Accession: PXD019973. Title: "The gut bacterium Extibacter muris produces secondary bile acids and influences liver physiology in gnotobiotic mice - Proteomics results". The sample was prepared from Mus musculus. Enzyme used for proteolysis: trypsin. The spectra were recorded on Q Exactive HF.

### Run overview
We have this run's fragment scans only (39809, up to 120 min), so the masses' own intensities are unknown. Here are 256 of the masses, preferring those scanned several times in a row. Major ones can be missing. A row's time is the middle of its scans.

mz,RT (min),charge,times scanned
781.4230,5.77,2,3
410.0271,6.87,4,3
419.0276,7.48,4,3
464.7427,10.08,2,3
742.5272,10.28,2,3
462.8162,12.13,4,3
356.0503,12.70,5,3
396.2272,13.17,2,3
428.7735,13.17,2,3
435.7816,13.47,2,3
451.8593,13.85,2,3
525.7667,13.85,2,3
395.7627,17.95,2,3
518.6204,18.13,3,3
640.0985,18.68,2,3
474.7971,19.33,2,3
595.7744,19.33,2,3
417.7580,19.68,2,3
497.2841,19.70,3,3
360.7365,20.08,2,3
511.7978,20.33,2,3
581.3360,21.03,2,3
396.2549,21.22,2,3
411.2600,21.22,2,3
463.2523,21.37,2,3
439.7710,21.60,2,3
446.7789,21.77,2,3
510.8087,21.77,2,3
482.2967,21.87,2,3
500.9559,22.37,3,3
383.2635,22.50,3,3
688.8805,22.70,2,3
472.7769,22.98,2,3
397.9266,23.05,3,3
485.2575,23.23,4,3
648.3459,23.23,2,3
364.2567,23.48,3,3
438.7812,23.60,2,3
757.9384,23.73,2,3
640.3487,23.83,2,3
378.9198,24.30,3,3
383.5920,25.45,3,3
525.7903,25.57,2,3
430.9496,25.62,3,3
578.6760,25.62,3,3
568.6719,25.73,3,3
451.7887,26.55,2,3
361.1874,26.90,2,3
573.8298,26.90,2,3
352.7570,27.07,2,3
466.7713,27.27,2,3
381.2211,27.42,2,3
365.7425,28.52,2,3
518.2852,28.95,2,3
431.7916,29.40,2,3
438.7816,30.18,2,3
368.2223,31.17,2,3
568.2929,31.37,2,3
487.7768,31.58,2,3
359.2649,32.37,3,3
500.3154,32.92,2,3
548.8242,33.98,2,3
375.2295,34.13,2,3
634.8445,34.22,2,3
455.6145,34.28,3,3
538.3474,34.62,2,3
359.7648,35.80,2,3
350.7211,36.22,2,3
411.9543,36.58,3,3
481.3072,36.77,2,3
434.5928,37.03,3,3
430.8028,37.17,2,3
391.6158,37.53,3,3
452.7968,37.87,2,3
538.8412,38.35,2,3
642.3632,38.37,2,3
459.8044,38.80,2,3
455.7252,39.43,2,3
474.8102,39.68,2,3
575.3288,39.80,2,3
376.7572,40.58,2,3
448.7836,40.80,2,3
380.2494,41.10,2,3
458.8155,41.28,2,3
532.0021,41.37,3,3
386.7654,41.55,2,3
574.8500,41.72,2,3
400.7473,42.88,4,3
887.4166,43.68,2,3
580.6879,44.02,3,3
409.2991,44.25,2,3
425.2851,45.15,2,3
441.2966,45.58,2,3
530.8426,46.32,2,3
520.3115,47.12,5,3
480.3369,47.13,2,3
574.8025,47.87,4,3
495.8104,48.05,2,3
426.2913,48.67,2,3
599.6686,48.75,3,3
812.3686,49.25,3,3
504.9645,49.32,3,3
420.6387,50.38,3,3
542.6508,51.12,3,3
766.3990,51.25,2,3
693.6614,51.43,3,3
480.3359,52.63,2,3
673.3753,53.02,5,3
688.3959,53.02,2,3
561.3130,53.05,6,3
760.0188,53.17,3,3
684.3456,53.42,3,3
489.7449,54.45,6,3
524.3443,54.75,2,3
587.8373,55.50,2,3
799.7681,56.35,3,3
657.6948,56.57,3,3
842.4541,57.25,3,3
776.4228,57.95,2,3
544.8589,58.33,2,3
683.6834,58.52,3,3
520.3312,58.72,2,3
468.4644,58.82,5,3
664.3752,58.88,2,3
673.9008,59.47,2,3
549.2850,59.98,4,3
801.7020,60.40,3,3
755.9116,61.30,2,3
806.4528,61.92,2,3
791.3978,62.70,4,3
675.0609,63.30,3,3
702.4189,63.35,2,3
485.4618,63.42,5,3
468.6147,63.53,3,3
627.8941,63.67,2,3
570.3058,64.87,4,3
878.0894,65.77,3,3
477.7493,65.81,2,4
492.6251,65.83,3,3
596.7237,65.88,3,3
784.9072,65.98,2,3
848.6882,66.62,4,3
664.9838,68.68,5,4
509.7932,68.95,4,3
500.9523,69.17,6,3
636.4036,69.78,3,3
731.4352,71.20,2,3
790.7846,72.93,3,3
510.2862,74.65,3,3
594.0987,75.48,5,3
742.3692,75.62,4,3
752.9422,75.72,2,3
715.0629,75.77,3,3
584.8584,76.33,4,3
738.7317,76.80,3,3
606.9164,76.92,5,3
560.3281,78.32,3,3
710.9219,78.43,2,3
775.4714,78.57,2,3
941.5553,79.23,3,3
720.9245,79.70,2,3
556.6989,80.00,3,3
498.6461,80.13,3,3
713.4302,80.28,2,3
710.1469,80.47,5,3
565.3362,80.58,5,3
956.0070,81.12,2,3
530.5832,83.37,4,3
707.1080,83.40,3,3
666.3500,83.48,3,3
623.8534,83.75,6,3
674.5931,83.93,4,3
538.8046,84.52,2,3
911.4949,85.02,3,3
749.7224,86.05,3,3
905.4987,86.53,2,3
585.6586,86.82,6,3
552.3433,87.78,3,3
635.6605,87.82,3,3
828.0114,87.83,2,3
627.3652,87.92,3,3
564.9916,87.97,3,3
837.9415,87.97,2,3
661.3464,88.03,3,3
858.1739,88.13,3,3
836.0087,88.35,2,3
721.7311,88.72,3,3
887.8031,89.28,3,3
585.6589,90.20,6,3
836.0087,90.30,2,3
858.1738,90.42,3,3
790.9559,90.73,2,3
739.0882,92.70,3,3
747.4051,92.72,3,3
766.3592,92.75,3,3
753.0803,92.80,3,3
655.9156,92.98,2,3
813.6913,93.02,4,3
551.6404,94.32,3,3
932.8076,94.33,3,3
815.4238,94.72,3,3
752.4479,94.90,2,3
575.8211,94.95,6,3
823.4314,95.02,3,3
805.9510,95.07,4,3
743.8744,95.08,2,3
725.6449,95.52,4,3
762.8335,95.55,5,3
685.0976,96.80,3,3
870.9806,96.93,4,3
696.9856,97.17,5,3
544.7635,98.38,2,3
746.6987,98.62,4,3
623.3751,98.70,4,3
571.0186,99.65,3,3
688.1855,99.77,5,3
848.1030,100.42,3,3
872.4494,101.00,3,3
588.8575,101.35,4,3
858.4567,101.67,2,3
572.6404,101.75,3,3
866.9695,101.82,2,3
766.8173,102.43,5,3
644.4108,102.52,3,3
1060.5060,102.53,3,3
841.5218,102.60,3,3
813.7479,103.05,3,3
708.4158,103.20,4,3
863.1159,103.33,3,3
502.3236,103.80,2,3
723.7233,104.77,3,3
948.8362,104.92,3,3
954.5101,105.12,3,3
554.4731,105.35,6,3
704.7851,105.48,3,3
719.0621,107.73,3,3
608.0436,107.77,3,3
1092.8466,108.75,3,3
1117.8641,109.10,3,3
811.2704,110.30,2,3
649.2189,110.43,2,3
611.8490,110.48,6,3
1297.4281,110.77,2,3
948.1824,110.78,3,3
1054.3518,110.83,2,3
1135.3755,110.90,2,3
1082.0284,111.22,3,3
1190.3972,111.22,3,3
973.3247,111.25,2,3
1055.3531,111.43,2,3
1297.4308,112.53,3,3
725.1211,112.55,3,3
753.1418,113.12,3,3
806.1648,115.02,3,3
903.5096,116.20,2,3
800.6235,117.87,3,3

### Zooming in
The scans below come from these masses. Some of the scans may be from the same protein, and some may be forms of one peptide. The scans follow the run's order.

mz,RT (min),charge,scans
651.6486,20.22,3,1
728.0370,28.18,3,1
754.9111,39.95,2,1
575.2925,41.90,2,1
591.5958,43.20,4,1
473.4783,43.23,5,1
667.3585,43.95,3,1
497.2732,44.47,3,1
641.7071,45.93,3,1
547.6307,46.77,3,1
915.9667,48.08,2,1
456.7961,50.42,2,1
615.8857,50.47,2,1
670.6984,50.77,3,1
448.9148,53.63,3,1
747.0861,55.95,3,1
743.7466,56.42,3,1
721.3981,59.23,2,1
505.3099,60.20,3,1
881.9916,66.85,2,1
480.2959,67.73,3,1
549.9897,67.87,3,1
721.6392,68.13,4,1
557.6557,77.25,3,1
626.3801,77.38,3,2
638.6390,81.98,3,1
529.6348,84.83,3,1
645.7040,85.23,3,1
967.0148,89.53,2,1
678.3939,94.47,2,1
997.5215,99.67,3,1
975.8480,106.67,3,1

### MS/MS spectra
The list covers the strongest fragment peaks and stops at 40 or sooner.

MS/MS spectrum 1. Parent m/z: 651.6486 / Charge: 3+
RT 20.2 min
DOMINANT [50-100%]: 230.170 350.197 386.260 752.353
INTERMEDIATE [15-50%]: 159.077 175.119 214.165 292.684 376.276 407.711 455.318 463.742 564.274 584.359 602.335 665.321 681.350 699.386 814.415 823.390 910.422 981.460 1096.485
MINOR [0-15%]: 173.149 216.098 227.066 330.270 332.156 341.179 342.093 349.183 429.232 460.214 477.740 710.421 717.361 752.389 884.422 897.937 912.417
Peptide candidates: {"SAPK[+229.1629]EDDASASTSQSSR": "secure, 99%"}
From: Eukaryotic translation initiation factor 4B (Eif4b, Q8BGD9)
Peak annotations:
- b2, 159.077
- y1, 175.119
- whole tag, 230.170
- y3-NH3, 332.156
- y3, 349.183
- b6++, 429.232
- y4-NH3, 460.214
- b7-H2O++, 477.740
- y5, 564.274
- PK[+229.1629]E internal, 584.359
- K[+229.1629]ED internal, 602.335
- y6, 665.321
- PK[+229.1629]ED internal, 699.386
- K[+229.1629]EDD internal, 717.361
- y7, 752.353
- PK[+229.1629]EDD internal, 814.415
- y8, 823.390
- y15++, 897.937
- y9, 910.422
- y10, 981.460
- y11, 1096.485

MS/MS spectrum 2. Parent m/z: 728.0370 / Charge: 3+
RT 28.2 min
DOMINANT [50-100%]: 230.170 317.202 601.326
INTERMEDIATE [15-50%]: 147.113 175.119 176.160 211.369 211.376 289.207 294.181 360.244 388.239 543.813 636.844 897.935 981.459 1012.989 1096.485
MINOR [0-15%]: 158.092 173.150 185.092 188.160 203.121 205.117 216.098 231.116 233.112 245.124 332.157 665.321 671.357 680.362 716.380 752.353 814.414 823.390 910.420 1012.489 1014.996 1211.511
Against scan 1, this peptide measures about 229.17 Da heavier. Recurring here: that scan's y1, y6, y7, y8, y9, y10, y11 and y15++. Moved by the same mass, divided by the ion's charge: that scan's b2 to 388.239, b6++ to 543.813.
Peptide candidates: {"[+229.1629]-SAPK[+229.1629]EDDASASTSQSSR": "secure, 99%"}
From: Eukaryotic translation initiation factor 4B (Eif4b, Q8BGD9)
Peak annotations:
- y1-NH3, 158.092
- y1, 175.119
- SQ internal, 216.098
- whole tag, 230.170
- y2-NH3, 245.124
- a1, 289.207
- b1, 317.202
- y3-NH3, 332.157
- a2, 360.244
- b2, 388.239
- b6++, 543.813
- b7++, 601.326
- b8++, 636.844
- y6, 665.321
- b9-H2O++, 671.357
- b9++, 680.362
- y7, 752.353
- PK[+229.1629]EDD internal, 814.414
- y8, 823.390
- y15++, 897.935
- y9, 910.420
- y10, 981.459
- y11, 1096.485
- y12, 1211.511

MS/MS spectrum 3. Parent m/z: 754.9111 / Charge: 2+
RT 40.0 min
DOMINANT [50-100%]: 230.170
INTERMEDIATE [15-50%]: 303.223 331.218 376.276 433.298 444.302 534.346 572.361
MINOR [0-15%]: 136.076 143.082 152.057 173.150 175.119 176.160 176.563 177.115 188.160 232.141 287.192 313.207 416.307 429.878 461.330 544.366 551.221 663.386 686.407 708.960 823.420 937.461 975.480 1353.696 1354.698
Peptide candidates: {"[+229.1629]-TLQNC[+57.0215]ETGK[+229.1629]": "secure, 99%"}
From: ADP-ribose glycohydrolase MACROD1 (Macrod1, Q922B1)
Peak annotations:
- whole tag, 230.170
- a1, 303.223
- b1, 331.218
- y1, 376.276
- a2, 416.307
- y2, 433.298
- b2, 444.302
- y3, 534.346
- a3, 544.366
- b3, 572.361
- y4, 663.386
- b4, 686.407
- y5, 823.420
- y6, 937.461
- b6, 975.480

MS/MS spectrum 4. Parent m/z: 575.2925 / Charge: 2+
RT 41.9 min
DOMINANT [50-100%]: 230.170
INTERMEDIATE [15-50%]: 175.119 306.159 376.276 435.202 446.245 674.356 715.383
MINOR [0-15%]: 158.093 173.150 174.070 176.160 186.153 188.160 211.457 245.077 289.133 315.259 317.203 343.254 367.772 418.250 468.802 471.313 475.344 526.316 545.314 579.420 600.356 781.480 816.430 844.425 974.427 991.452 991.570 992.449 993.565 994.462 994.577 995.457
Peptide candidates: {"[+229.1629]-LQEDEMR": "secure, 99%"}
From: UBX domain-containing protein 1 (Ubxn1, Q922Y1)
Peak annotations:
- y1-NH3, 158.093
- y1, 175.119
- whole tag, 230.170
- y2-NH3, 289.133
- y2, 306.159
- a1, 315.259
- b1, 343.254
- y3, 435.202
- b2, 471.313
- b3, 600.356
- b4, 715.383
- a5, 816.430
- b5, 844.425

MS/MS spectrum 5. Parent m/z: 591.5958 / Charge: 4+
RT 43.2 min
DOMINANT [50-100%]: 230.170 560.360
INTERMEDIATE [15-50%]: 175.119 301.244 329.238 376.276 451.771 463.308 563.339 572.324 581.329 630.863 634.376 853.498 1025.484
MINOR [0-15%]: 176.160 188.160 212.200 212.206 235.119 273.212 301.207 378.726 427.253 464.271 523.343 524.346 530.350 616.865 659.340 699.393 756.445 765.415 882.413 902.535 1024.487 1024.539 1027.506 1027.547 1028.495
Peptide candidates: {"[+229.1629]-EK[+229.1629]AN[+0.9840]GTTVHVGIHPSK[+229.1629]": "probable, 90%"}
From: Large ribosomal subunit protein uL24 (Rpl26, P61255)
Peak annotations:
- whole tag, 230.170
- y1, 376.276
- b4++, 451.771
- y2, 463.308
- y3, 560.360
- b7-H2O++, 572.324
- b7++, 581.329
- b8++, 630.863
- b9++, 699.393
- b4, 902.535

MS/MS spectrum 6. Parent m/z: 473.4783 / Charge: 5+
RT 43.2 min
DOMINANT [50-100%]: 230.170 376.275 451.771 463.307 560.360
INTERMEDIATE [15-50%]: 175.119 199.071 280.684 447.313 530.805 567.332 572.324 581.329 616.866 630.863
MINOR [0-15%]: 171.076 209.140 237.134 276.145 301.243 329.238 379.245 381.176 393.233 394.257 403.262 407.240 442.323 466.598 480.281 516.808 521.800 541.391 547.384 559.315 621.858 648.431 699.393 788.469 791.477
The same neutral mass as scan 5, at another charge and at about the same time. The peaks in common include that scan's b4++, b7++, b8++, b9++, y1, y2 and y3.
Peptide candidates: {"[+229.1629]-EK[+229.1629]AN[+0.9840]GTTVHVGIHPSK[+229.1629]": "secure, 98%"}
From: Large ribosomal subunit protein uL24 (Rpl26, P61255)
Peak annotations:
- VH-CO internal, 209.140
- whole tag, 230.170
- VH internal, 237.134
- y3++, 280.684
- y1, 376.275
- b3++, 394.257
- HVGI internal, 407.240
- b4++, 451.771
- y2, 463.307
- b9+++, 466.598
- b5++, 480.281
- b6-H2O++, 521.800
- b6++, 530.805
- y3, 560.360
- b7-H2O++, 572.324
- b7++, 581.329
- b8-H2O++, 621.858
- b8++, 630.863
- b9++, 699.393

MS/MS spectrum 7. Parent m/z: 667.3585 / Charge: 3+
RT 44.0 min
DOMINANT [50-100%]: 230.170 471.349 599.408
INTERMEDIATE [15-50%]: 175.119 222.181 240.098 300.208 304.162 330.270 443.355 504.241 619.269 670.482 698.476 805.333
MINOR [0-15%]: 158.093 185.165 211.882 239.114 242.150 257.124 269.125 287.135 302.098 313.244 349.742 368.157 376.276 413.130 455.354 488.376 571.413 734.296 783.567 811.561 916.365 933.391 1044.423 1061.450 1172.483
Peptide candidates: {"K[+229.1629]IQVLQQQADDAEER": "uncertain, 60%", "[+229.1629]-KIQVLQQQADDAEER": "uncertain, 40%"}
From: Isoform 2 of Tropomyosin alpha-3 chain (Tpm3, P21107-2) (or a close relative)
Peak annotations under the best match:
- y1-NH3, 158.093
- y1, 175.119
- whole tag, 230.170
- IQ internal, 242.150
- QQ internal, 257.124
- y2-NH3, 287.135
- b3++, 300.208
- ADD internal, 302.098
- y2, 304.162
- a1, 330.270
- b4++, 349.742
- a2, 443.355
- b2, 471.349
- y4, 504.241
- a3, 571.413
- b3, 599.408
- y5, 619.269
- a4, 670.482
- b4, 698.476
- y6, 734.296
- a5, 783.567
- y7, 805.333
- b5, 811.561
- y8-NH3, 916.365
- y8, 933.391
- y9-NH3, 1044.423
- y9, 1061.450
- y10-NH3, 1172.483

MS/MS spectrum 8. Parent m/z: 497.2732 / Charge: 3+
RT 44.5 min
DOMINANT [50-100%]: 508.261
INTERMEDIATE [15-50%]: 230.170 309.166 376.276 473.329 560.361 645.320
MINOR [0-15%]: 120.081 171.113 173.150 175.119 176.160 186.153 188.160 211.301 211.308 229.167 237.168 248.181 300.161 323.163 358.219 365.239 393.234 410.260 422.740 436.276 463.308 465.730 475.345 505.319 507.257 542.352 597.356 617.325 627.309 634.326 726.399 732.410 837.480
Peptide candidates: {"[+229.1629]-YDHLGDSPK[+229.1629]": "secure, 99%"}
From: NADH-ubiquinone oxidoreductase 75 kDa subunit, mitochondrial (Ndufs1, Q91VD9)
Peak annotations:
- LG internal, 171.113
- whole tag, 230.170
- y2++, 237.168
- b3++, 323.163
- a1, 365.239
- y1, 376.276
- b1, 393.234
- b6++, 465.730
- y2, 473.329
- b2, 508.261
- y3-H2O, 542.352
- y3, 560.361
- a3, 617.325
- b3-H2O, 627.309
- b3, 645.320
- y5, 732.410

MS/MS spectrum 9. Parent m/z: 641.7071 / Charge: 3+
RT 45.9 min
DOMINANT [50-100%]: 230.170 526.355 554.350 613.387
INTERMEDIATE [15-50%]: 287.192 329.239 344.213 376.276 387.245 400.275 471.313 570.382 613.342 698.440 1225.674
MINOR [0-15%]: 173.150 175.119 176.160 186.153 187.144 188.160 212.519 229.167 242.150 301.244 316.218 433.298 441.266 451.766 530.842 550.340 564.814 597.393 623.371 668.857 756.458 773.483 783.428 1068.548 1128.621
Peptide candidates: {"[+229.1629]-VAAVQPPEEGPSRK[+229.1629]": "secure, 99%"}
From: Eukaryotic translation initiation factor 4B (Eif4b, Q8BGD9)
Peak annotations:
- whole tag, 230.170
- AAV internal, 242.150
- a1, 301.244
- b1, 329.239
- y1, 376.276
- y5++, 387.245
- b2, 400.275
- y6++, 451.766
- b3, 471.313
- y8++, 564.814
- b4, 570.382
- y9++, 613.342
- y10-NH3++, 668.857
- b5, 698.440
- y5-NH3, 756.458
- y5, 773.483
- y8, 1128.621
- y9, 1225.674

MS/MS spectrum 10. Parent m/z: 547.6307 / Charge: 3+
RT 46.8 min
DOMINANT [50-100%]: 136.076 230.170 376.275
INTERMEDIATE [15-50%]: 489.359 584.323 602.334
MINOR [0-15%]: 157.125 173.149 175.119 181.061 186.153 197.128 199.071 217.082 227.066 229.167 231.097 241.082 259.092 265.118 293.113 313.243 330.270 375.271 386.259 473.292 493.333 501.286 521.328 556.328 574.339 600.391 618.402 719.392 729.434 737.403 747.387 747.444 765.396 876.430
Peptide candidates: {"EDK[+229.1629]YEEEIK[+229.1629]": "secure, 99%"}
From: Isoform 2 of Tropomyosin alpha-3 chain (Tpm3, P21107-2) (or a close relative)
Peak annotations:
- imm Y, 136.076
- a2, 217.082
- b2-H2O, 227.066
- whole tag, 230.170
- EE-CO internal, 231.097
- EE-H2O internal, 241.082
- EE internal, 259.092
- YE-CO internal, 265.118
- YE internal, 293.113
- y1, 376.275
- DK[+229.1629] internal, 473.292
- y2, 489.359
- K[+229.1629]Y-CO internal, 493.333
- K[+229.1629]Y internal, 521.328
- a3, 574.339
- b3-H2O, 584.323
- y3-H2O, 600.391
- b3, 602.334
- y3, 618.402
- y4-H2O, 729.434
- a4, 737.403
- b4-H2O, 747.387
- y4, 747.444
- b4, 765.396
- b5-H2O, 876.430

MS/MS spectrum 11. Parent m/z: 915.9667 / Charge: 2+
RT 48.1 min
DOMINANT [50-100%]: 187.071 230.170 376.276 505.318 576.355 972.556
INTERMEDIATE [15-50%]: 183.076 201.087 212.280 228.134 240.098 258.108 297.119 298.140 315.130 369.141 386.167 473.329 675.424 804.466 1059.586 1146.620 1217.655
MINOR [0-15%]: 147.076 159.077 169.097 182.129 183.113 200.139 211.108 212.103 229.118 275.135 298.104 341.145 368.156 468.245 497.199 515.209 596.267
Peptide candidates: {"EAGEQVASSPAEVAEK[+229.1629]": "secure, 98%"}
From: 3-hydroxyisobutyrate dehydrogenase, mitochondrial (Hibadh, Q99L13)
Peak annotations:
- AS internal, 159.077
- PA internal, 169.097
- b2-H2O, 183.076
- GE internal, 187.071
- QV-CO internal, 200.139
- b2, 201.087
- EV-H2O internal, 211.108
- QV internal, 228.134
- EV internal, 229.118
- whole tag, 230.170
- b3-H2O, 240.098
- b3, 258.108
- GEQ-H2O internal, 297.119
- PAE internal, 298.140
- GEQ internal, 315.130
- b4-H2O, 369.141
- y1, 376.276
- AGEQ internal, 386.167
- PAEVA internal, 468.245
- b5-H2O, 497.199
- y2, 505.318
- b5, 515.209
- y3, 576.355
- b6-H2O, 596.267
- y4, 675.424
- y5, 804.466
- y7, 972.556
- y8, 1059.586
- y9, 1146.620
- y10, 1217.655

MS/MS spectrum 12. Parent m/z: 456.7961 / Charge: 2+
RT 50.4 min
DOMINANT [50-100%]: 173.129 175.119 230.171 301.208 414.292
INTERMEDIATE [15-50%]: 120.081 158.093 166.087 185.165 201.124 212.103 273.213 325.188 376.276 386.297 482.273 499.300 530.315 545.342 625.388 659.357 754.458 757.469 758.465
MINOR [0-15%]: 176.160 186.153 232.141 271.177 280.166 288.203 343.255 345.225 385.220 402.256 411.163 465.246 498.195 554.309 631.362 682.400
Peptide candidates: {"[+229.1629]-ALGPGLR": "probable, 90%"}
From: Lysine-specific demethylase hairless (Hr, Q61645)
Peak annotations:
- y1-NH3, 158.093
- y1, 175.119
- GPG internal, 212.103
- whole tag, 230.171
- y2-NH3, 271.177
- a1, 273.213
- y2, 288.203
- b1, 301.208
- LGPG internal, 325.188
- y3, 345.225
- a2, 386.297
- b2, 414.292
- y5-NH3, 482.273
- y5, 499.300
- b5, 625.388

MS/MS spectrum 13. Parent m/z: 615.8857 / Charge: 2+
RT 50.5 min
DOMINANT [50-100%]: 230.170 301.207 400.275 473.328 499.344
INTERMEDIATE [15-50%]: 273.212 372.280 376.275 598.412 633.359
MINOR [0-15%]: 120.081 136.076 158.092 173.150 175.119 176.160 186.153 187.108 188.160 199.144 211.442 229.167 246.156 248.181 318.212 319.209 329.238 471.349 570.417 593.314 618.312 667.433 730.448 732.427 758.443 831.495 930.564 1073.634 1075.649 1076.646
Peptide candidates: {"[+229.1629]-AVVVC[+57.0215]PK[+229.1629]": "secure, 99%"}
From: Heterogeneous nuclear ribonucleoprotein U (Hnrnpu, Q8VEK3)
Peak annotations:
- VV internal, 199.144
- whole tag, 230.170
- a1, 273.212
- b1, 301.207
- a2, 372.280
- y1, 376.275
- b2, 400.275
- a3, 471.349
- y2, 473.328
- b3, 499.344
- a4, 570.417
- b4, 598.412
- y3, 633.359
- a5, 730.448
- y4, 732.427
- b5, 758.443
- y5, 831.495
- y6, 930.564

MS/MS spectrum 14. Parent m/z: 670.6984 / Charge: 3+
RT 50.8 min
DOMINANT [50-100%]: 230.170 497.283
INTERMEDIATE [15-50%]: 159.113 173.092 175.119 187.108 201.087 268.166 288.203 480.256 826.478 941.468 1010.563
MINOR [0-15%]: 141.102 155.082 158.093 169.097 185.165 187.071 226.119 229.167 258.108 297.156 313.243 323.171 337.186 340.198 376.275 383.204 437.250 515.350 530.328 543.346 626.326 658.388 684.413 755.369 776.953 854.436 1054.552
Peptide candidates: {"AEAGEGQK[+229.1629]PSPAQLELR": "secure, 99%"}
From: Pyridoxal kinase (Pdxk, Q8K183)
Peak annotations:
- y1-NH3, 158.093
- a2, 173.092
- y1, 175.119
- b2, 201.087
- whole tag, 230.170
- EAG internal, 258.108
- y2, 288.203
- PAQ internal, 297.156
- y4, 530.328
- GQK[+229.1629] internal, 543.346
- y5, 658.388
- y10++, 684.413
- y12++, 776.953
- y7, 826.478
- y9, 1010.563

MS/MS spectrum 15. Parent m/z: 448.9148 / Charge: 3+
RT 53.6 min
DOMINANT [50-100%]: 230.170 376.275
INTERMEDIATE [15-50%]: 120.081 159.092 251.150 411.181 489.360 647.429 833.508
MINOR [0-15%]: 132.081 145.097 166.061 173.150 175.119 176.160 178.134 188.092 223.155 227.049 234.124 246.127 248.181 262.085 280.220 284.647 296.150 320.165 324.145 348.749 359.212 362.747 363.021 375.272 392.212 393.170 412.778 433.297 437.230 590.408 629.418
Peptide candidates: {"TC[+57.0215]LHWGTLK[+229.1629]": "secure, 99%"}
From: Solute carrier organic anion transporter family member 1A1 (Slco1a1, Q9QXZ6) (or a close relative)
Peak annotations:
- imm W, 159.092
- whole tag, 230.170
- b2, 262.085
- y1, 376.275
- C[+57.0215]LH internal, 411.181
- LHW internal, 437.230
- y2, 489.360
- y3, 590.408
- y4-H2O, 629.418
- y4, 647.429
- y5, 833.508

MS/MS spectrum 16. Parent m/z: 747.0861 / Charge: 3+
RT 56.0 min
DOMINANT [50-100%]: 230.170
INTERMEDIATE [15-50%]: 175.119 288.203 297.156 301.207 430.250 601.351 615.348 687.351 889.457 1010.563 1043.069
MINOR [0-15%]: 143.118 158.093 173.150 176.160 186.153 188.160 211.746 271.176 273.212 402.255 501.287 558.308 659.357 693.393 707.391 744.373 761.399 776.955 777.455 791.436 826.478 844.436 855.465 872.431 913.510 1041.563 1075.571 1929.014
Against scan 14, the neutral mass is about 229.16 Da heavier. Shared peaks include scan 14's y1, y2, y7, y9 and y12++. Shifted by that mass: that scan's b2 to 430.250.
Peptide candidates: {"[+229.1629]-AEAGEGQK[+229.1629]PSPAQLELR": "secure, 99%"}
From: Pyridoxal kinase (Pdxk, Q8K183)
Peak annotations:
- y1-NH3, 158.093
- y1, 175.119
- whole tag, 230.170
- y2-NH3, 271.176
- a1, 273.212
- y2, 288.203
- PAQ internal, 297.156
- b1, 301.207
- a2, 402.255
- b2, 430.250
- b3, 501.287
- b4, 558.308
- b8++, 615.348
- a5, 659.357
- b5, 687.351
- b10++, 707.391
- b6, 744.373
- y12++, 776.955
- y12++ isotope, 777.455
- b12++, 791.436
- y7, 826.478
- a7, 844.436
- b13++, 855.465
- b7, 872.431
- y8, 913.510
- y9, 1010.563

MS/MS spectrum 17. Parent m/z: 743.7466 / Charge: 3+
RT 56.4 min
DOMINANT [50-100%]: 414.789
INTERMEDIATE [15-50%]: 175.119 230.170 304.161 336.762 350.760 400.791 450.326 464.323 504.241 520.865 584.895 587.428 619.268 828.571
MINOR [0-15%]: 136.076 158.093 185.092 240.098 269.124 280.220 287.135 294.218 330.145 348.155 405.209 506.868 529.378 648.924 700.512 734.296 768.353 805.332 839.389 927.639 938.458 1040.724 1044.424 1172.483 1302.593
Peptide candidates: {"[+229.1629]-K[+229.1629]IQVLQQQADDAEER": "secure, 99%"}
From: Isoform 2 of Tropomyosin alpha-3 chain (Tpm3, P21107-2) (or a close relative)
Peak annotations:
- y1-NH3, 158.093
- y1, 175.119
- whole tag, 230.170
- y2-NH3, 287.135
- b1++, 294.218
- y2, 304.161
- b2++, 350.760
- b3++, 414.789
- b4++, 464.323
- y4, 504.241
- b5++, 520.865
- b6++, 584.895
- b1, 587.428
- y5, 619.268
- b7++, 648.924
- b2, 700.512
- y6, 734.296
- y7, 805.332
- b3, 828.571
- b4, 927.639
- b5, 1040.724
- y9-NH3, 1044.424
- y10-NH3, 1172.483
- y11, 1302.593

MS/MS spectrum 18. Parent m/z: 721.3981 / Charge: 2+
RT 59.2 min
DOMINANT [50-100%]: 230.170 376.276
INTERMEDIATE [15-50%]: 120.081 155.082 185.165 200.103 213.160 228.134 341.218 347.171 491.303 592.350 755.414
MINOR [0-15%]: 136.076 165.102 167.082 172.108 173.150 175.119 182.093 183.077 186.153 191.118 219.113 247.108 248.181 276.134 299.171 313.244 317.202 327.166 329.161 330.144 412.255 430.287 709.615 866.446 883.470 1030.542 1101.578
Peptide candidates: {"LVQAFQYTDK[+229.1629]": "secure, 99%"}
From: Peroxiredoxin-4 (Prdx4, O08807)
Peak annotations:
- imm F, 120.081
- imm Y, 136.076
- QA-CO internal, 172.108
- a2, 185.165
- AF-CO internal, 191.118
- QA internal, 200.103
- b2, 213.160
- AF internal, 219.113
- VQ internal, 228.134
- whole tag, 230.170
- FQ internal, 276.134
- VQA internal, 299.171
- b3, 341.218
- QAF internal, 347.171
- y1, 376.276
- b4, 412.255
- y2, 491.303
- y3, 592.350
- y4, 755.414
- y5-NH3, 866.446
- y5, 883.470
- y6, 1030.542
- y7, 1101.578

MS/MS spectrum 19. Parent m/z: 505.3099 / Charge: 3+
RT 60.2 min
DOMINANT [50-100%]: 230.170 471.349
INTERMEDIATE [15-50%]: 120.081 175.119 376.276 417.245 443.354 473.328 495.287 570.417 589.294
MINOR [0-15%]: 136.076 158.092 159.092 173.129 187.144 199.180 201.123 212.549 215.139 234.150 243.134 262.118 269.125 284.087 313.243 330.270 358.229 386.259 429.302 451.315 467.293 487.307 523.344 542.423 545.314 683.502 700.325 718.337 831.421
Peptide candidates: {"K[+229.1629]LVIIEGDLER": "secure, 98%"}
From: Isoform 2 of Tropomyosin alpha-3 chain (Tpm3, P21107-2) (or a close relative)
Peak annotations:
- y1-NH3, 158.092
- y1, 175.119
- IE-CO internal, 215.139
- whole tag, 230.170
- IE internal, 243.134
- a1, 330.270
- y3, 417.245
- a2, 443.354
- b2, 471.349
- a3, 542.423
- b3, 570.417
- y5, 589.294
- b4, 683.502
- y6-H2O, 700.325
- y6, 718.337
- y7, 831.421

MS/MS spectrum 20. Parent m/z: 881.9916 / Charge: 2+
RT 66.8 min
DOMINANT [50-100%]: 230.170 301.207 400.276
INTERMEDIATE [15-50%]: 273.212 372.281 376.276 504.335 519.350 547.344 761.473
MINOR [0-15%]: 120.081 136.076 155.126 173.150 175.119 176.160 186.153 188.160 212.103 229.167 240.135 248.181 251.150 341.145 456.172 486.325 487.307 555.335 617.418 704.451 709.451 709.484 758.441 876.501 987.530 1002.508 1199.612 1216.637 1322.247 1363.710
Peptide candidates: {"[+229.1629]-AVFPNEDGSLQK[+229.1629]": "secure, 99%"}
From: a variant or close relative of Heme-binding protein 1 (Hebp1, Q9R257)
Peak annotations:
- imm F, 120.081
- PN internal, 212.103
- whole tag, 230.170
- a1, 273.212
- b1, 301.207
- PNE internal, 341.145
- a2, 372.281
- y1, 376.276
- b2, 400.276
- PNED internal, 456.172
- y2-H2O, 486.325
- y2-NH3, 487.307
- y2, 504.335
- a3, 519.350
- b3, 547.344
- y3, 617.418
- y4, 704.451
- b5, 758.441
- y5, 761.473
- y6, 876.501
- y7-H2O, 987.530
- b7, 1002.508
- y9-NH3, 1199.612
- y9, 1216.637
- y10, 1363.710

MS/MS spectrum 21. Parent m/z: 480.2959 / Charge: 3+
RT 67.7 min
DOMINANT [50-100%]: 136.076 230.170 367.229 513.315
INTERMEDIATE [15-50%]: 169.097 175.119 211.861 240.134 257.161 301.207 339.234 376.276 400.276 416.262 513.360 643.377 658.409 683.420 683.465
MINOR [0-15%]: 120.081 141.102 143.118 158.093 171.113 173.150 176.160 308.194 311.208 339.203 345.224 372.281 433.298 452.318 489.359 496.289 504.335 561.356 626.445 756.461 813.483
Peptide candidates: {"[+229.1629]-HIYLGLPAAVR": "secure, 99%"}
From: Solute carrier organic anion transporter family member 1A1 (Slco1a1, Q9QXZ6)
Peak annotations:
- imm Y, 136.076
- PA-CO internal, 141.102
- LG-CO internal, 143.118
- y1-NH3, 158.093
- PA internal, 169.097
- LG internal, 171.113
- y1, 175.119
- whole tag, 230.170
- PAA internal, 240.134
- y5++, 257.161
- GLPA internal, 339.203
- a1, 339.234
- y3, 345.224
- b1, 367.229
- y4, 416.262
- a2, 452.318
- y5-NH3, 496.289
- y5, 513.315
- b3, 643.377
- y7, 683.420
- b4, 756.461
- b5, 813.483
Probably mixed in: [+229.1629]-AVLLGPPGAGK[+229.1629] [z=3] - y1 376.276, b2 400.276, y2 433.298, y3 504.335, b3 513.360, y4 561.356, b4 626.445, y5 658.409, b5 683.465

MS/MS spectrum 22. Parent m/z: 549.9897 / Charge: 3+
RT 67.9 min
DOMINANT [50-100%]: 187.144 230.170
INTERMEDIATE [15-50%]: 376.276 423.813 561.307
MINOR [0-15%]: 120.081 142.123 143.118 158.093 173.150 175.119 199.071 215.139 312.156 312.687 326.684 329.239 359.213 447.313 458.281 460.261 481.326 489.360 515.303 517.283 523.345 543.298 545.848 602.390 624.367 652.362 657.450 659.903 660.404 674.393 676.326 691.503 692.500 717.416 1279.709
Peptide candidates: {"TIDDLEDK[+229.1629]LK[+229.1629]": "secure, 99%"}
From: Isoform 2 of Tropomyosin alpha-3 chain (Tpm3, P21107-2) (or a close relative)
Peak annotations:
- a2, 187.144
- b2, 215.139
- whole tag, 230.170
- b3-H2O, 312.156
- y1, 376.276
- y3++, 423.813
- y4++, 481.326
- y2, 489.360
- y5++, 545.848
- y6++, 602.390
- y7++, 659.903
- y7++ isotope, 660.404
- y8++, 717.416

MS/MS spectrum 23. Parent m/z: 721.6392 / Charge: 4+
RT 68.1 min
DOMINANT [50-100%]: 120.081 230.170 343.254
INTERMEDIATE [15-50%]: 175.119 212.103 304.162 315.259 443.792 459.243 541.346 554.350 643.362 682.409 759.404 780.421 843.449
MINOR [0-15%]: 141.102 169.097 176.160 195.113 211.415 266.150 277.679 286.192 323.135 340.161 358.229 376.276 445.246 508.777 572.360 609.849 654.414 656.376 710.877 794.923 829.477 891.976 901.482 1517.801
Peptide candidates: {"[+229.1629]-IPNQFQGSPPAPSDESVK[+229.1629]IEER": "secure, 99%"}
From: Heme-binding protein 1 (Hebp1, Q9R257)
Peak annotations:
- imm F, 120.081
- PA-CO internal, 141.102
- PA internal, 169.097
- y1, 175.119
- PP internal, 195.113
- PN internal, 212.103
- whole tag, 230.170
- PPA internal, 266.150
- y2, 304.162
- a1, 315.259
- PNQ internal, 340.161
- b1, 343.254
- y9+++, 445.246
- b3, 554.350
- y8++, 609.849
- a4, 654.414
- b4, 682.409
- y10++, 710.877
- y11++, 759.404
- y12++, 794.923
- b5, 829.477
- y13++, 843.449
- y14++, 891.976
- y11, 1517.801

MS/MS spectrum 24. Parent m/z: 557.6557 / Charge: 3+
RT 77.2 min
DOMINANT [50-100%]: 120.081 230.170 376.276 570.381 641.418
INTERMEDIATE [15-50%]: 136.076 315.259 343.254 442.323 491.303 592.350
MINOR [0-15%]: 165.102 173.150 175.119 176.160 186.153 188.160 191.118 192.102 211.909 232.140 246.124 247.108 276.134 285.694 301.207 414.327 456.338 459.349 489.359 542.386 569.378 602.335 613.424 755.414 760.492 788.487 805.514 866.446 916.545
Compared with scan 18, the neutral mass is about 229.16 Da heavier. Recurring here: scan 18's y1, y2, y3 and y4. Moved by the same mass: scan 18's b2 to 442.323, b3 to 570.381, b4 to 641.418.
Peptide candidates: {"[+229.1629]-LVQAFQYTDK[+229.1629]": "secure, 99%"}
From: Peroxiredoxin-4 (Prdx4, O08807)
Peak annotations:
- imm F, 120.081
- imm Y, 136.076
- whole tag, 230.170
- FQ internal, 276.134
- a1, 315.259
- b1, 343.254
- y1, 376.276
- a2, 414.327
- b2, 442.323
- y2, 491.303
- a3, 542.386
- b3, 570.381
- y3, 592.350
- a4, 613.424
- b4, 641.418
- y4, 755.414
- a5, 760.492
- b5, 788.487
- y5-NH3, 866.446
- b6, 916.545

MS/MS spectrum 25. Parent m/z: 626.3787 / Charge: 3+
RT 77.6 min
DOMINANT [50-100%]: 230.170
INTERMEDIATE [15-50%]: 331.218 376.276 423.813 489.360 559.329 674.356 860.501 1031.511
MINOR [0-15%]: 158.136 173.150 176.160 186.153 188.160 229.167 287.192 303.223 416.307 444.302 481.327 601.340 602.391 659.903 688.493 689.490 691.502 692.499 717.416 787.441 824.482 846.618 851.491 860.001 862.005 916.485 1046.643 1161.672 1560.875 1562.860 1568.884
Relative to scan 22, the neutral mass is about 229.17 Da heavier. Recurring here: scan 22's y1, y2, y3++, y4++, y6++, y7++ and y8++. Moved by the same mass: that scan's b2 to 444.302.
Peptide candidates: {"[+229.1629]-TIDDLEDK[+229.1629]LK[+229.1629]": "secure, 99%"}
From: Isoform 2 of Tropomyosin alpha-3 chain (Tpm3, P21107-2) (or a close relative)
Peak annotations:
- whole tag, 230.170
- a1, 303.223
- b1, 331.218
- y1, 376.276
- a2, 416.307
- y3++, 423.813
- b2, 444.302
- y4++, 481.327
- y2, 489.360
- b3, 559.329
- y6++, 602.391
- y7++, 659.903
- b4, 674.356
- y8++, 717.416
- b5, 787.441
- y3, 846.618
- b6, 916.485
- b7, 1031.511

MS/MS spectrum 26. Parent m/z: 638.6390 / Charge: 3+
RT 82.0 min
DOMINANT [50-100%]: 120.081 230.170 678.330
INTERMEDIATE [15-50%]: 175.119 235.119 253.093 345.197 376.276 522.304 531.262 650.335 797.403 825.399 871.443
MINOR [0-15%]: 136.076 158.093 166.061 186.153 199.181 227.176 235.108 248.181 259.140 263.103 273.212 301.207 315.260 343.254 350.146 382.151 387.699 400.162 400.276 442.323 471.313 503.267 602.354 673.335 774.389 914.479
Peptide candidates: {"[+229.1629]-N[+0.9840]GEFFMSPHDFVTR": "secure, 99%"}
From: Electrogenic aspartate/glutamate antiporter SLC25A13, mitochondrial (Slc25a13, Q9QXX4)
Peak annotations:
- imm F, 120.081
- y1-NH3, 158.093
- y1, 175.119
- whole tag, 230.170
- DF-CO internal, 235.108
- PH internal, 235.119
- HD internal, 253.093
- y2-NH3, 259.140
- DF internal, 263.103
- b1, 345.197
- PHD internal, 350.146
- y6++, 387.699
- HDF internal, 400.162
- a3, 503.267
- y4, 522.304
- b3, 531.262
- a4, 650.335
- b4, 678.330
- y6, 774.389
- a5, 797.403
- b5, 825.399
- y7, 871.443

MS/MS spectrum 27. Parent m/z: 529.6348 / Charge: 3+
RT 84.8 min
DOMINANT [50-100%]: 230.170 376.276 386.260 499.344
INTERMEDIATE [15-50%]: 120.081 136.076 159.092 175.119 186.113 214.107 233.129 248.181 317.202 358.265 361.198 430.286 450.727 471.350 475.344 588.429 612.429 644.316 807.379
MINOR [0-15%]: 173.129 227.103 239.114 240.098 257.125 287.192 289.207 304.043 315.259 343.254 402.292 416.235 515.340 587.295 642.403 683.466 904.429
Peptide candidates: {"[+229.1629]-GVILAPYGPEWR": "secure, 99%"}
From: Cytochrome P450 2D26 (Cyp2d26, Q8CIM7)
Peak annotations:
- imm Y, 136.076
- imm W, 159.092
- y1, 175.119
- PE internal, 227.103
- whole tag, 230.170
- b1, 287.192
- a2, 358.265
- y2, 361.198
- b2, 386.260
- a3, 471.350
- b3, 499.344
- y4, 587.295
- b4, 612.429
- y5, 644.316
- b5, 683.466
- y6, 807.379
- y7, 904.429

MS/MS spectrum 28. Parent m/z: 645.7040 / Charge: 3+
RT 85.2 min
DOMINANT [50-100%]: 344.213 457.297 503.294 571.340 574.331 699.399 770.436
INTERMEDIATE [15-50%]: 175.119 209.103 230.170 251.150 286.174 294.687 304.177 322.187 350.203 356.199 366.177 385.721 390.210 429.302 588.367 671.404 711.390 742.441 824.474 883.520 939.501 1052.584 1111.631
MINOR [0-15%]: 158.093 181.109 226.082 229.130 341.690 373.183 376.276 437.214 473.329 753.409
Peptide candidates: {"[+229.1629]-NLNQALLDLHALGSAR": "secure, 99%"}
From: Ferritin light chain 1 (Ftl1, P29391)
Peak annotations:
- y1-NH3, 158.093
- y1, 175.119
- HA-CO internal, 181.109
- HA internal, 209.103
- y2-NH3, 229.130
- whole tag, 230.170
- LH internal, 251.150
- LHA internal, 322.187
- b1, 344.213
- y7++, 356.199
- DLH internal, 366.177
- y4-NH3, 373.183
- y4, 390.210
- a2, 429.302
- DLHA internal, 437.214
- b2, 457.297
- y5, 503.294
- b3, 571.340
- y6, 574.331
- a4, 671.404
- b4, 699.399
- y7, 711.390
- a5, 742.441
- b5-NH3, 753.409
- b5, 770.436
- y8, 824.474
- b6, 883.520
- y9, 939.501
- y10, 1052.584
- b8, 1111.631

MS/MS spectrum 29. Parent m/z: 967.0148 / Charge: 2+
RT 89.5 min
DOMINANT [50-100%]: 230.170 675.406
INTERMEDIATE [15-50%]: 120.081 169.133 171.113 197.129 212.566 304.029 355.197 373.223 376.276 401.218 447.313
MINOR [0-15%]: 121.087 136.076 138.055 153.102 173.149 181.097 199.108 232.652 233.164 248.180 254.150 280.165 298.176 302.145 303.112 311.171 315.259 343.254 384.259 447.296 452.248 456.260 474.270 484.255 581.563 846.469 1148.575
Peptide candidates: {"TPVGFIGLGNMGNPMAK[+229.1629]": "secure, 99%"}
From: 3-hydroxyisobutyrate dehydrogenase, mitochondrial (Hibadh, Q99L13)
Peak annotations:
- imm F, 120.081
- PV-CO internal, 169.133
- a2, 171.113
- b2-H2O, 181.097
- PV internal, 197.129
- b2, 199.108
- whole tag, 230.170
- PVG internal, 254.150
- b3-H2O, 280.165
- b3, 298.176
- GNM internal, 303.112
- b4, 355.197
- y1, 376.276
- PVGF internal, 401.218
- y2, 447.313
- b5-H2O, 484.255
- y4, 675.406
- y6, 846.469
- y9, 1148.575

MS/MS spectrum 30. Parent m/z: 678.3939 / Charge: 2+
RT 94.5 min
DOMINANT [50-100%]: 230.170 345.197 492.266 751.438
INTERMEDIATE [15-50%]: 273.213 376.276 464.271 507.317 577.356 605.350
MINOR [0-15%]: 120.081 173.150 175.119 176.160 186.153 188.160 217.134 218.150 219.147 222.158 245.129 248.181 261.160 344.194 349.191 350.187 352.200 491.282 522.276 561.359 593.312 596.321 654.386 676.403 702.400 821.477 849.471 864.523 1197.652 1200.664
Peptide candidates: {"[+229.1629]-DFLPFMK[+229.1629]": "secure, 99%"}
From: Solute carrier organic anion transporter family member 1A1 (Slco1a1, Q9QXZ6) (or a close relative)
Peak annotations:
- imm F, 120.081
- PF-CO internal, 217.134
- whole tag, 230.170
- PF internal, 245.129
- FL internal, 261.160
- b1, 345.197
- y1, 376.276
- a2, 464.271
- b2, 492.266
- y2, 507.317
- a3, 577.356
- b3, 605.350
- y3, 654.386
- b4, 702.400
- y4, 751.438
- a5, 821.477
- b5, 849.471
- y5, 864.523

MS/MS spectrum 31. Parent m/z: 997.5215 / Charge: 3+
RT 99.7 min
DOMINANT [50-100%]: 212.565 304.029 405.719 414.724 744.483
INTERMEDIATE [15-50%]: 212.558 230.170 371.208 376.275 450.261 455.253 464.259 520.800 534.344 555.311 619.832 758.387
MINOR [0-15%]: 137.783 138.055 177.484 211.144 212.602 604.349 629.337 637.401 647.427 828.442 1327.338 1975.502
Peptide candidates: {"[+229.1629]-SSISHSVLSEMQMIEQETPLSAK[+229.1629]": "probable, 90%"}
From: ADP-ribosylation factor GTPase-activating protein 2 (Arfgap2, Q99K28)
Peak annotations:
- PL internal, 211.144
- whole tag, 230.170
- b5++, 371.208
- y1, 376.275
- b6-H2O++, 405.719
- b6++, 414.724
- b7-H2O++, 455.253
- b7++, 464.259
- b8++, 520.800
- y3, 534.344
- b9-H2O++, 555.311
- b4, 604.349
- b10-H2O++, 619.832
- y4, 647.427
- y5, 744.483
- b12++, 758.387
- b6, 828.442

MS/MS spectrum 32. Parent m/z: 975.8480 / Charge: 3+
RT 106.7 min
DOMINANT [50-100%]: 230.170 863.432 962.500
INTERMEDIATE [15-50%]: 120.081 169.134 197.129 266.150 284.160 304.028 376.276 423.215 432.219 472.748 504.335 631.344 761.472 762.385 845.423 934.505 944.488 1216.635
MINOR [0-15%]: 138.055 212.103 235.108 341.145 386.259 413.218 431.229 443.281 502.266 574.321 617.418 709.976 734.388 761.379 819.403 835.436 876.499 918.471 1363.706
Against scan 20, this peptide measures about 1162.55 Da heavier. The peaks in common include scan 20's y1, y2, y3, y5, y6, y9 and y10.
Peptide candidates: {"[+229.1629]-GVGMGMTVPVSFAVFPNEDGSLQK[+229.1629]": "secure, 99%"}
From: a variant or close relative of Heme-binding protein 1 (Hebp1, Q9R257)
Peak annotations:
- imm F, 120.081
- VP-CO internal, 169.134
- VP internal, 197.129
- PN internal, 212.103
- whole tag, 230.170
- SF internal, 235.108
- PVS-H2O internal, 266.150
- PVS internal, 284.160
- PNE internal, 341.145
- y1, 376.276
- b2, 386.259
- PVSF internal, 431.229
- b3, 443.281
- PVSFA internal, 502.266
- y2, 504.335
- b4, 574.321
- y3, 617.418
- b5, 631.344
- a6, 734.388
- y5, 761.472
- b6, 762.385
- a7, 835.436
- b7-H2O, 845.423
- b7, 863.432
- y6, 876.499
- a8, 934.505
- b8-H2O, 944.488
- b8, 962.500
- y9, 1216.635
- y10, 1363.706

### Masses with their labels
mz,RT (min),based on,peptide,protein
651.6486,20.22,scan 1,SAPK[+229.1629]EDDASASTSQSSR,Eif4b
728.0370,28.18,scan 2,[+229.1629]-SAPK[+229.1629]EDDASASTSQSSR,Eif4b
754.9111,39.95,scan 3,[+229.1629]-TLQNC[+57.0215]ETGK[+229.1629],Macrod1
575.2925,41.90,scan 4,[+229.1629]-LQEDEMR,Ubxn1
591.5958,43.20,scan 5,[+229.1629]-EK[+229.1629]AN[+0.9840]GTTVHVGIHPSK[+229.1629],Rpl26
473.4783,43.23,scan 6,[+229.1629]-EK[+229.1629]AN[+0.9840]GTTVHVGIHPSK[+229.1629],Rpl26
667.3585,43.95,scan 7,K[+229.1629]IQVLQQQADDAEER (site uncertain),Tpm3 (or a close relative)
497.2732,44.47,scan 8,[+229.1629]-YDHLGDSPK[+229.1629],Ndufs1
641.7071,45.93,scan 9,[+229.1629]-VAAVQPPEEGPSRK[+229.1629],Eif4b
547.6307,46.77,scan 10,EDK[+229.1629]YEEEIK[+229.1629],Tpm3 (or a close relative)
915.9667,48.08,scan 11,EAGEQVASSPAEVAEK[+229.1629],Hibadh
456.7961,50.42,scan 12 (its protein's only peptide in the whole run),[+229.1629]-ALGPGLR,Hr (rests on one peptide)
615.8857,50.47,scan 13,[+229.1629]-AVVVC[+57.0215]PK[+229.1629],Hnrnpu
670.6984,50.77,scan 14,AEAGEGQK[+229.1629]PSPAQLELR,Pdxk
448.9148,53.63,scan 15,TC[+57.0215]LHWGTLK[+229.1629],Slco1a1 (or a close relative)
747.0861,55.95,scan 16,[+229.1629]-AEAGEGQK[+229.1629]PSPAQLELR,Pdxk
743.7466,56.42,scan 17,[+229.1629]-K[+229.1629]IQVLQQQADDAEER,Tpm3 (or a close relative)
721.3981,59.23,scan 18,LVQAFQYTDK[+229.1629],Prdx4
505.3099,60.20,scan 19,K[+229.1629]LVIIEGDLER,Tpm3 (or a close relative)
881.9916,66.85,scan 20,[+229.1629]-AVFPNEDGSLQK[+229.1629],a variant or close relative of Hebp1
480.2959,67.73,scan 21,[+229.1629]-HIYLGLPAAVR,Slco1a1
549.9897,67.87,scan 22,TIDDLEDK[+229.1629]LK[+229.1629],Tpm3 (or a close relative)
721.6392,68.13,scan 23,[+229.1629]-IPNQFQGSPPAPSDESVK[+229.1629]IEER,Hebp1
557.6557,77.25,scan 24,[+229.1629]-LVQAFQYTDK[+229.1629],Prdx4
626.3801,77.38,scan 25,[+229.1629]-TIDDLEDK[+229.1629]LK[+229.1629],Tpm3 (or a close relative)
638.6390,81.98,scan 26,[+229.1629]-N[+0.9840]GEFFMSPHDFVTR,Slc25a13
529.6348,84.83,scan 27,[+229.1629]-GVILAPYGPEWR,Cyp2d26
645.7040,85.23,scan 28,[+229.1629]-NLNQALLDLHALGSAR,Ftl1
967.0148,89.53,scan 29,TPVGFIGLGNMGNPMAK[+229.1629],Hibadh
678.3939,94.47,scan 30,[+229.1629]-DFLPFMK[+229.1629],Slco1a1 (or a close relative)
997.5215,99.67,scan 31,[+229.1629]-SSISHSVLSEMQMIEQETPLSAK[+229.1629],Arfgap2
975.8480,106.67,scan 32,[+229.1629]-GVGMGMTVPVSFAVFPNEDGSLQK[+229.1629],a variant or close relative of Hebp1

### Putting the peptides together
- Scans 1, 2 and 9: 2 peptides of Eukaryotic translation initiation factor 4B (Eif4b, Q8BGD9). These scans cover residues 340-356 and 512-525 of its 611 residues.
- Scans 7, 10, 17, 19, 22 and 25: 4 peptides of Isoform 2 of Tropomyosin alpha-3 chain (Tpm3, P21107-2). These scans cover residues 13-27, 132-142, 182-190 and 216-225 of its 248 residues. Each could also come from a close relative.
- Scans 11 and 29: 2 peptides of 3-hydroxyisobutyrate dehydrogenase, mitochondrial (Hibadh, Q99L13). These scans cover residues 39-55 and 79-94 of its 335 residues.
- Scans 15, 21 and 30: 3 peptides of Solute carrier organic anion transporter family member 1A1 (Slco1a1, Q9QXZ6). These scans cover residues 304-310, 574-582 and 599-609 of its 670 residues. 2 of the peptides could also come from a close relative.
- Scans 20, 23 and 32: 3 peptides of Heme-binding protein 1 (Hebp1, Q9R257) or of its close relatives.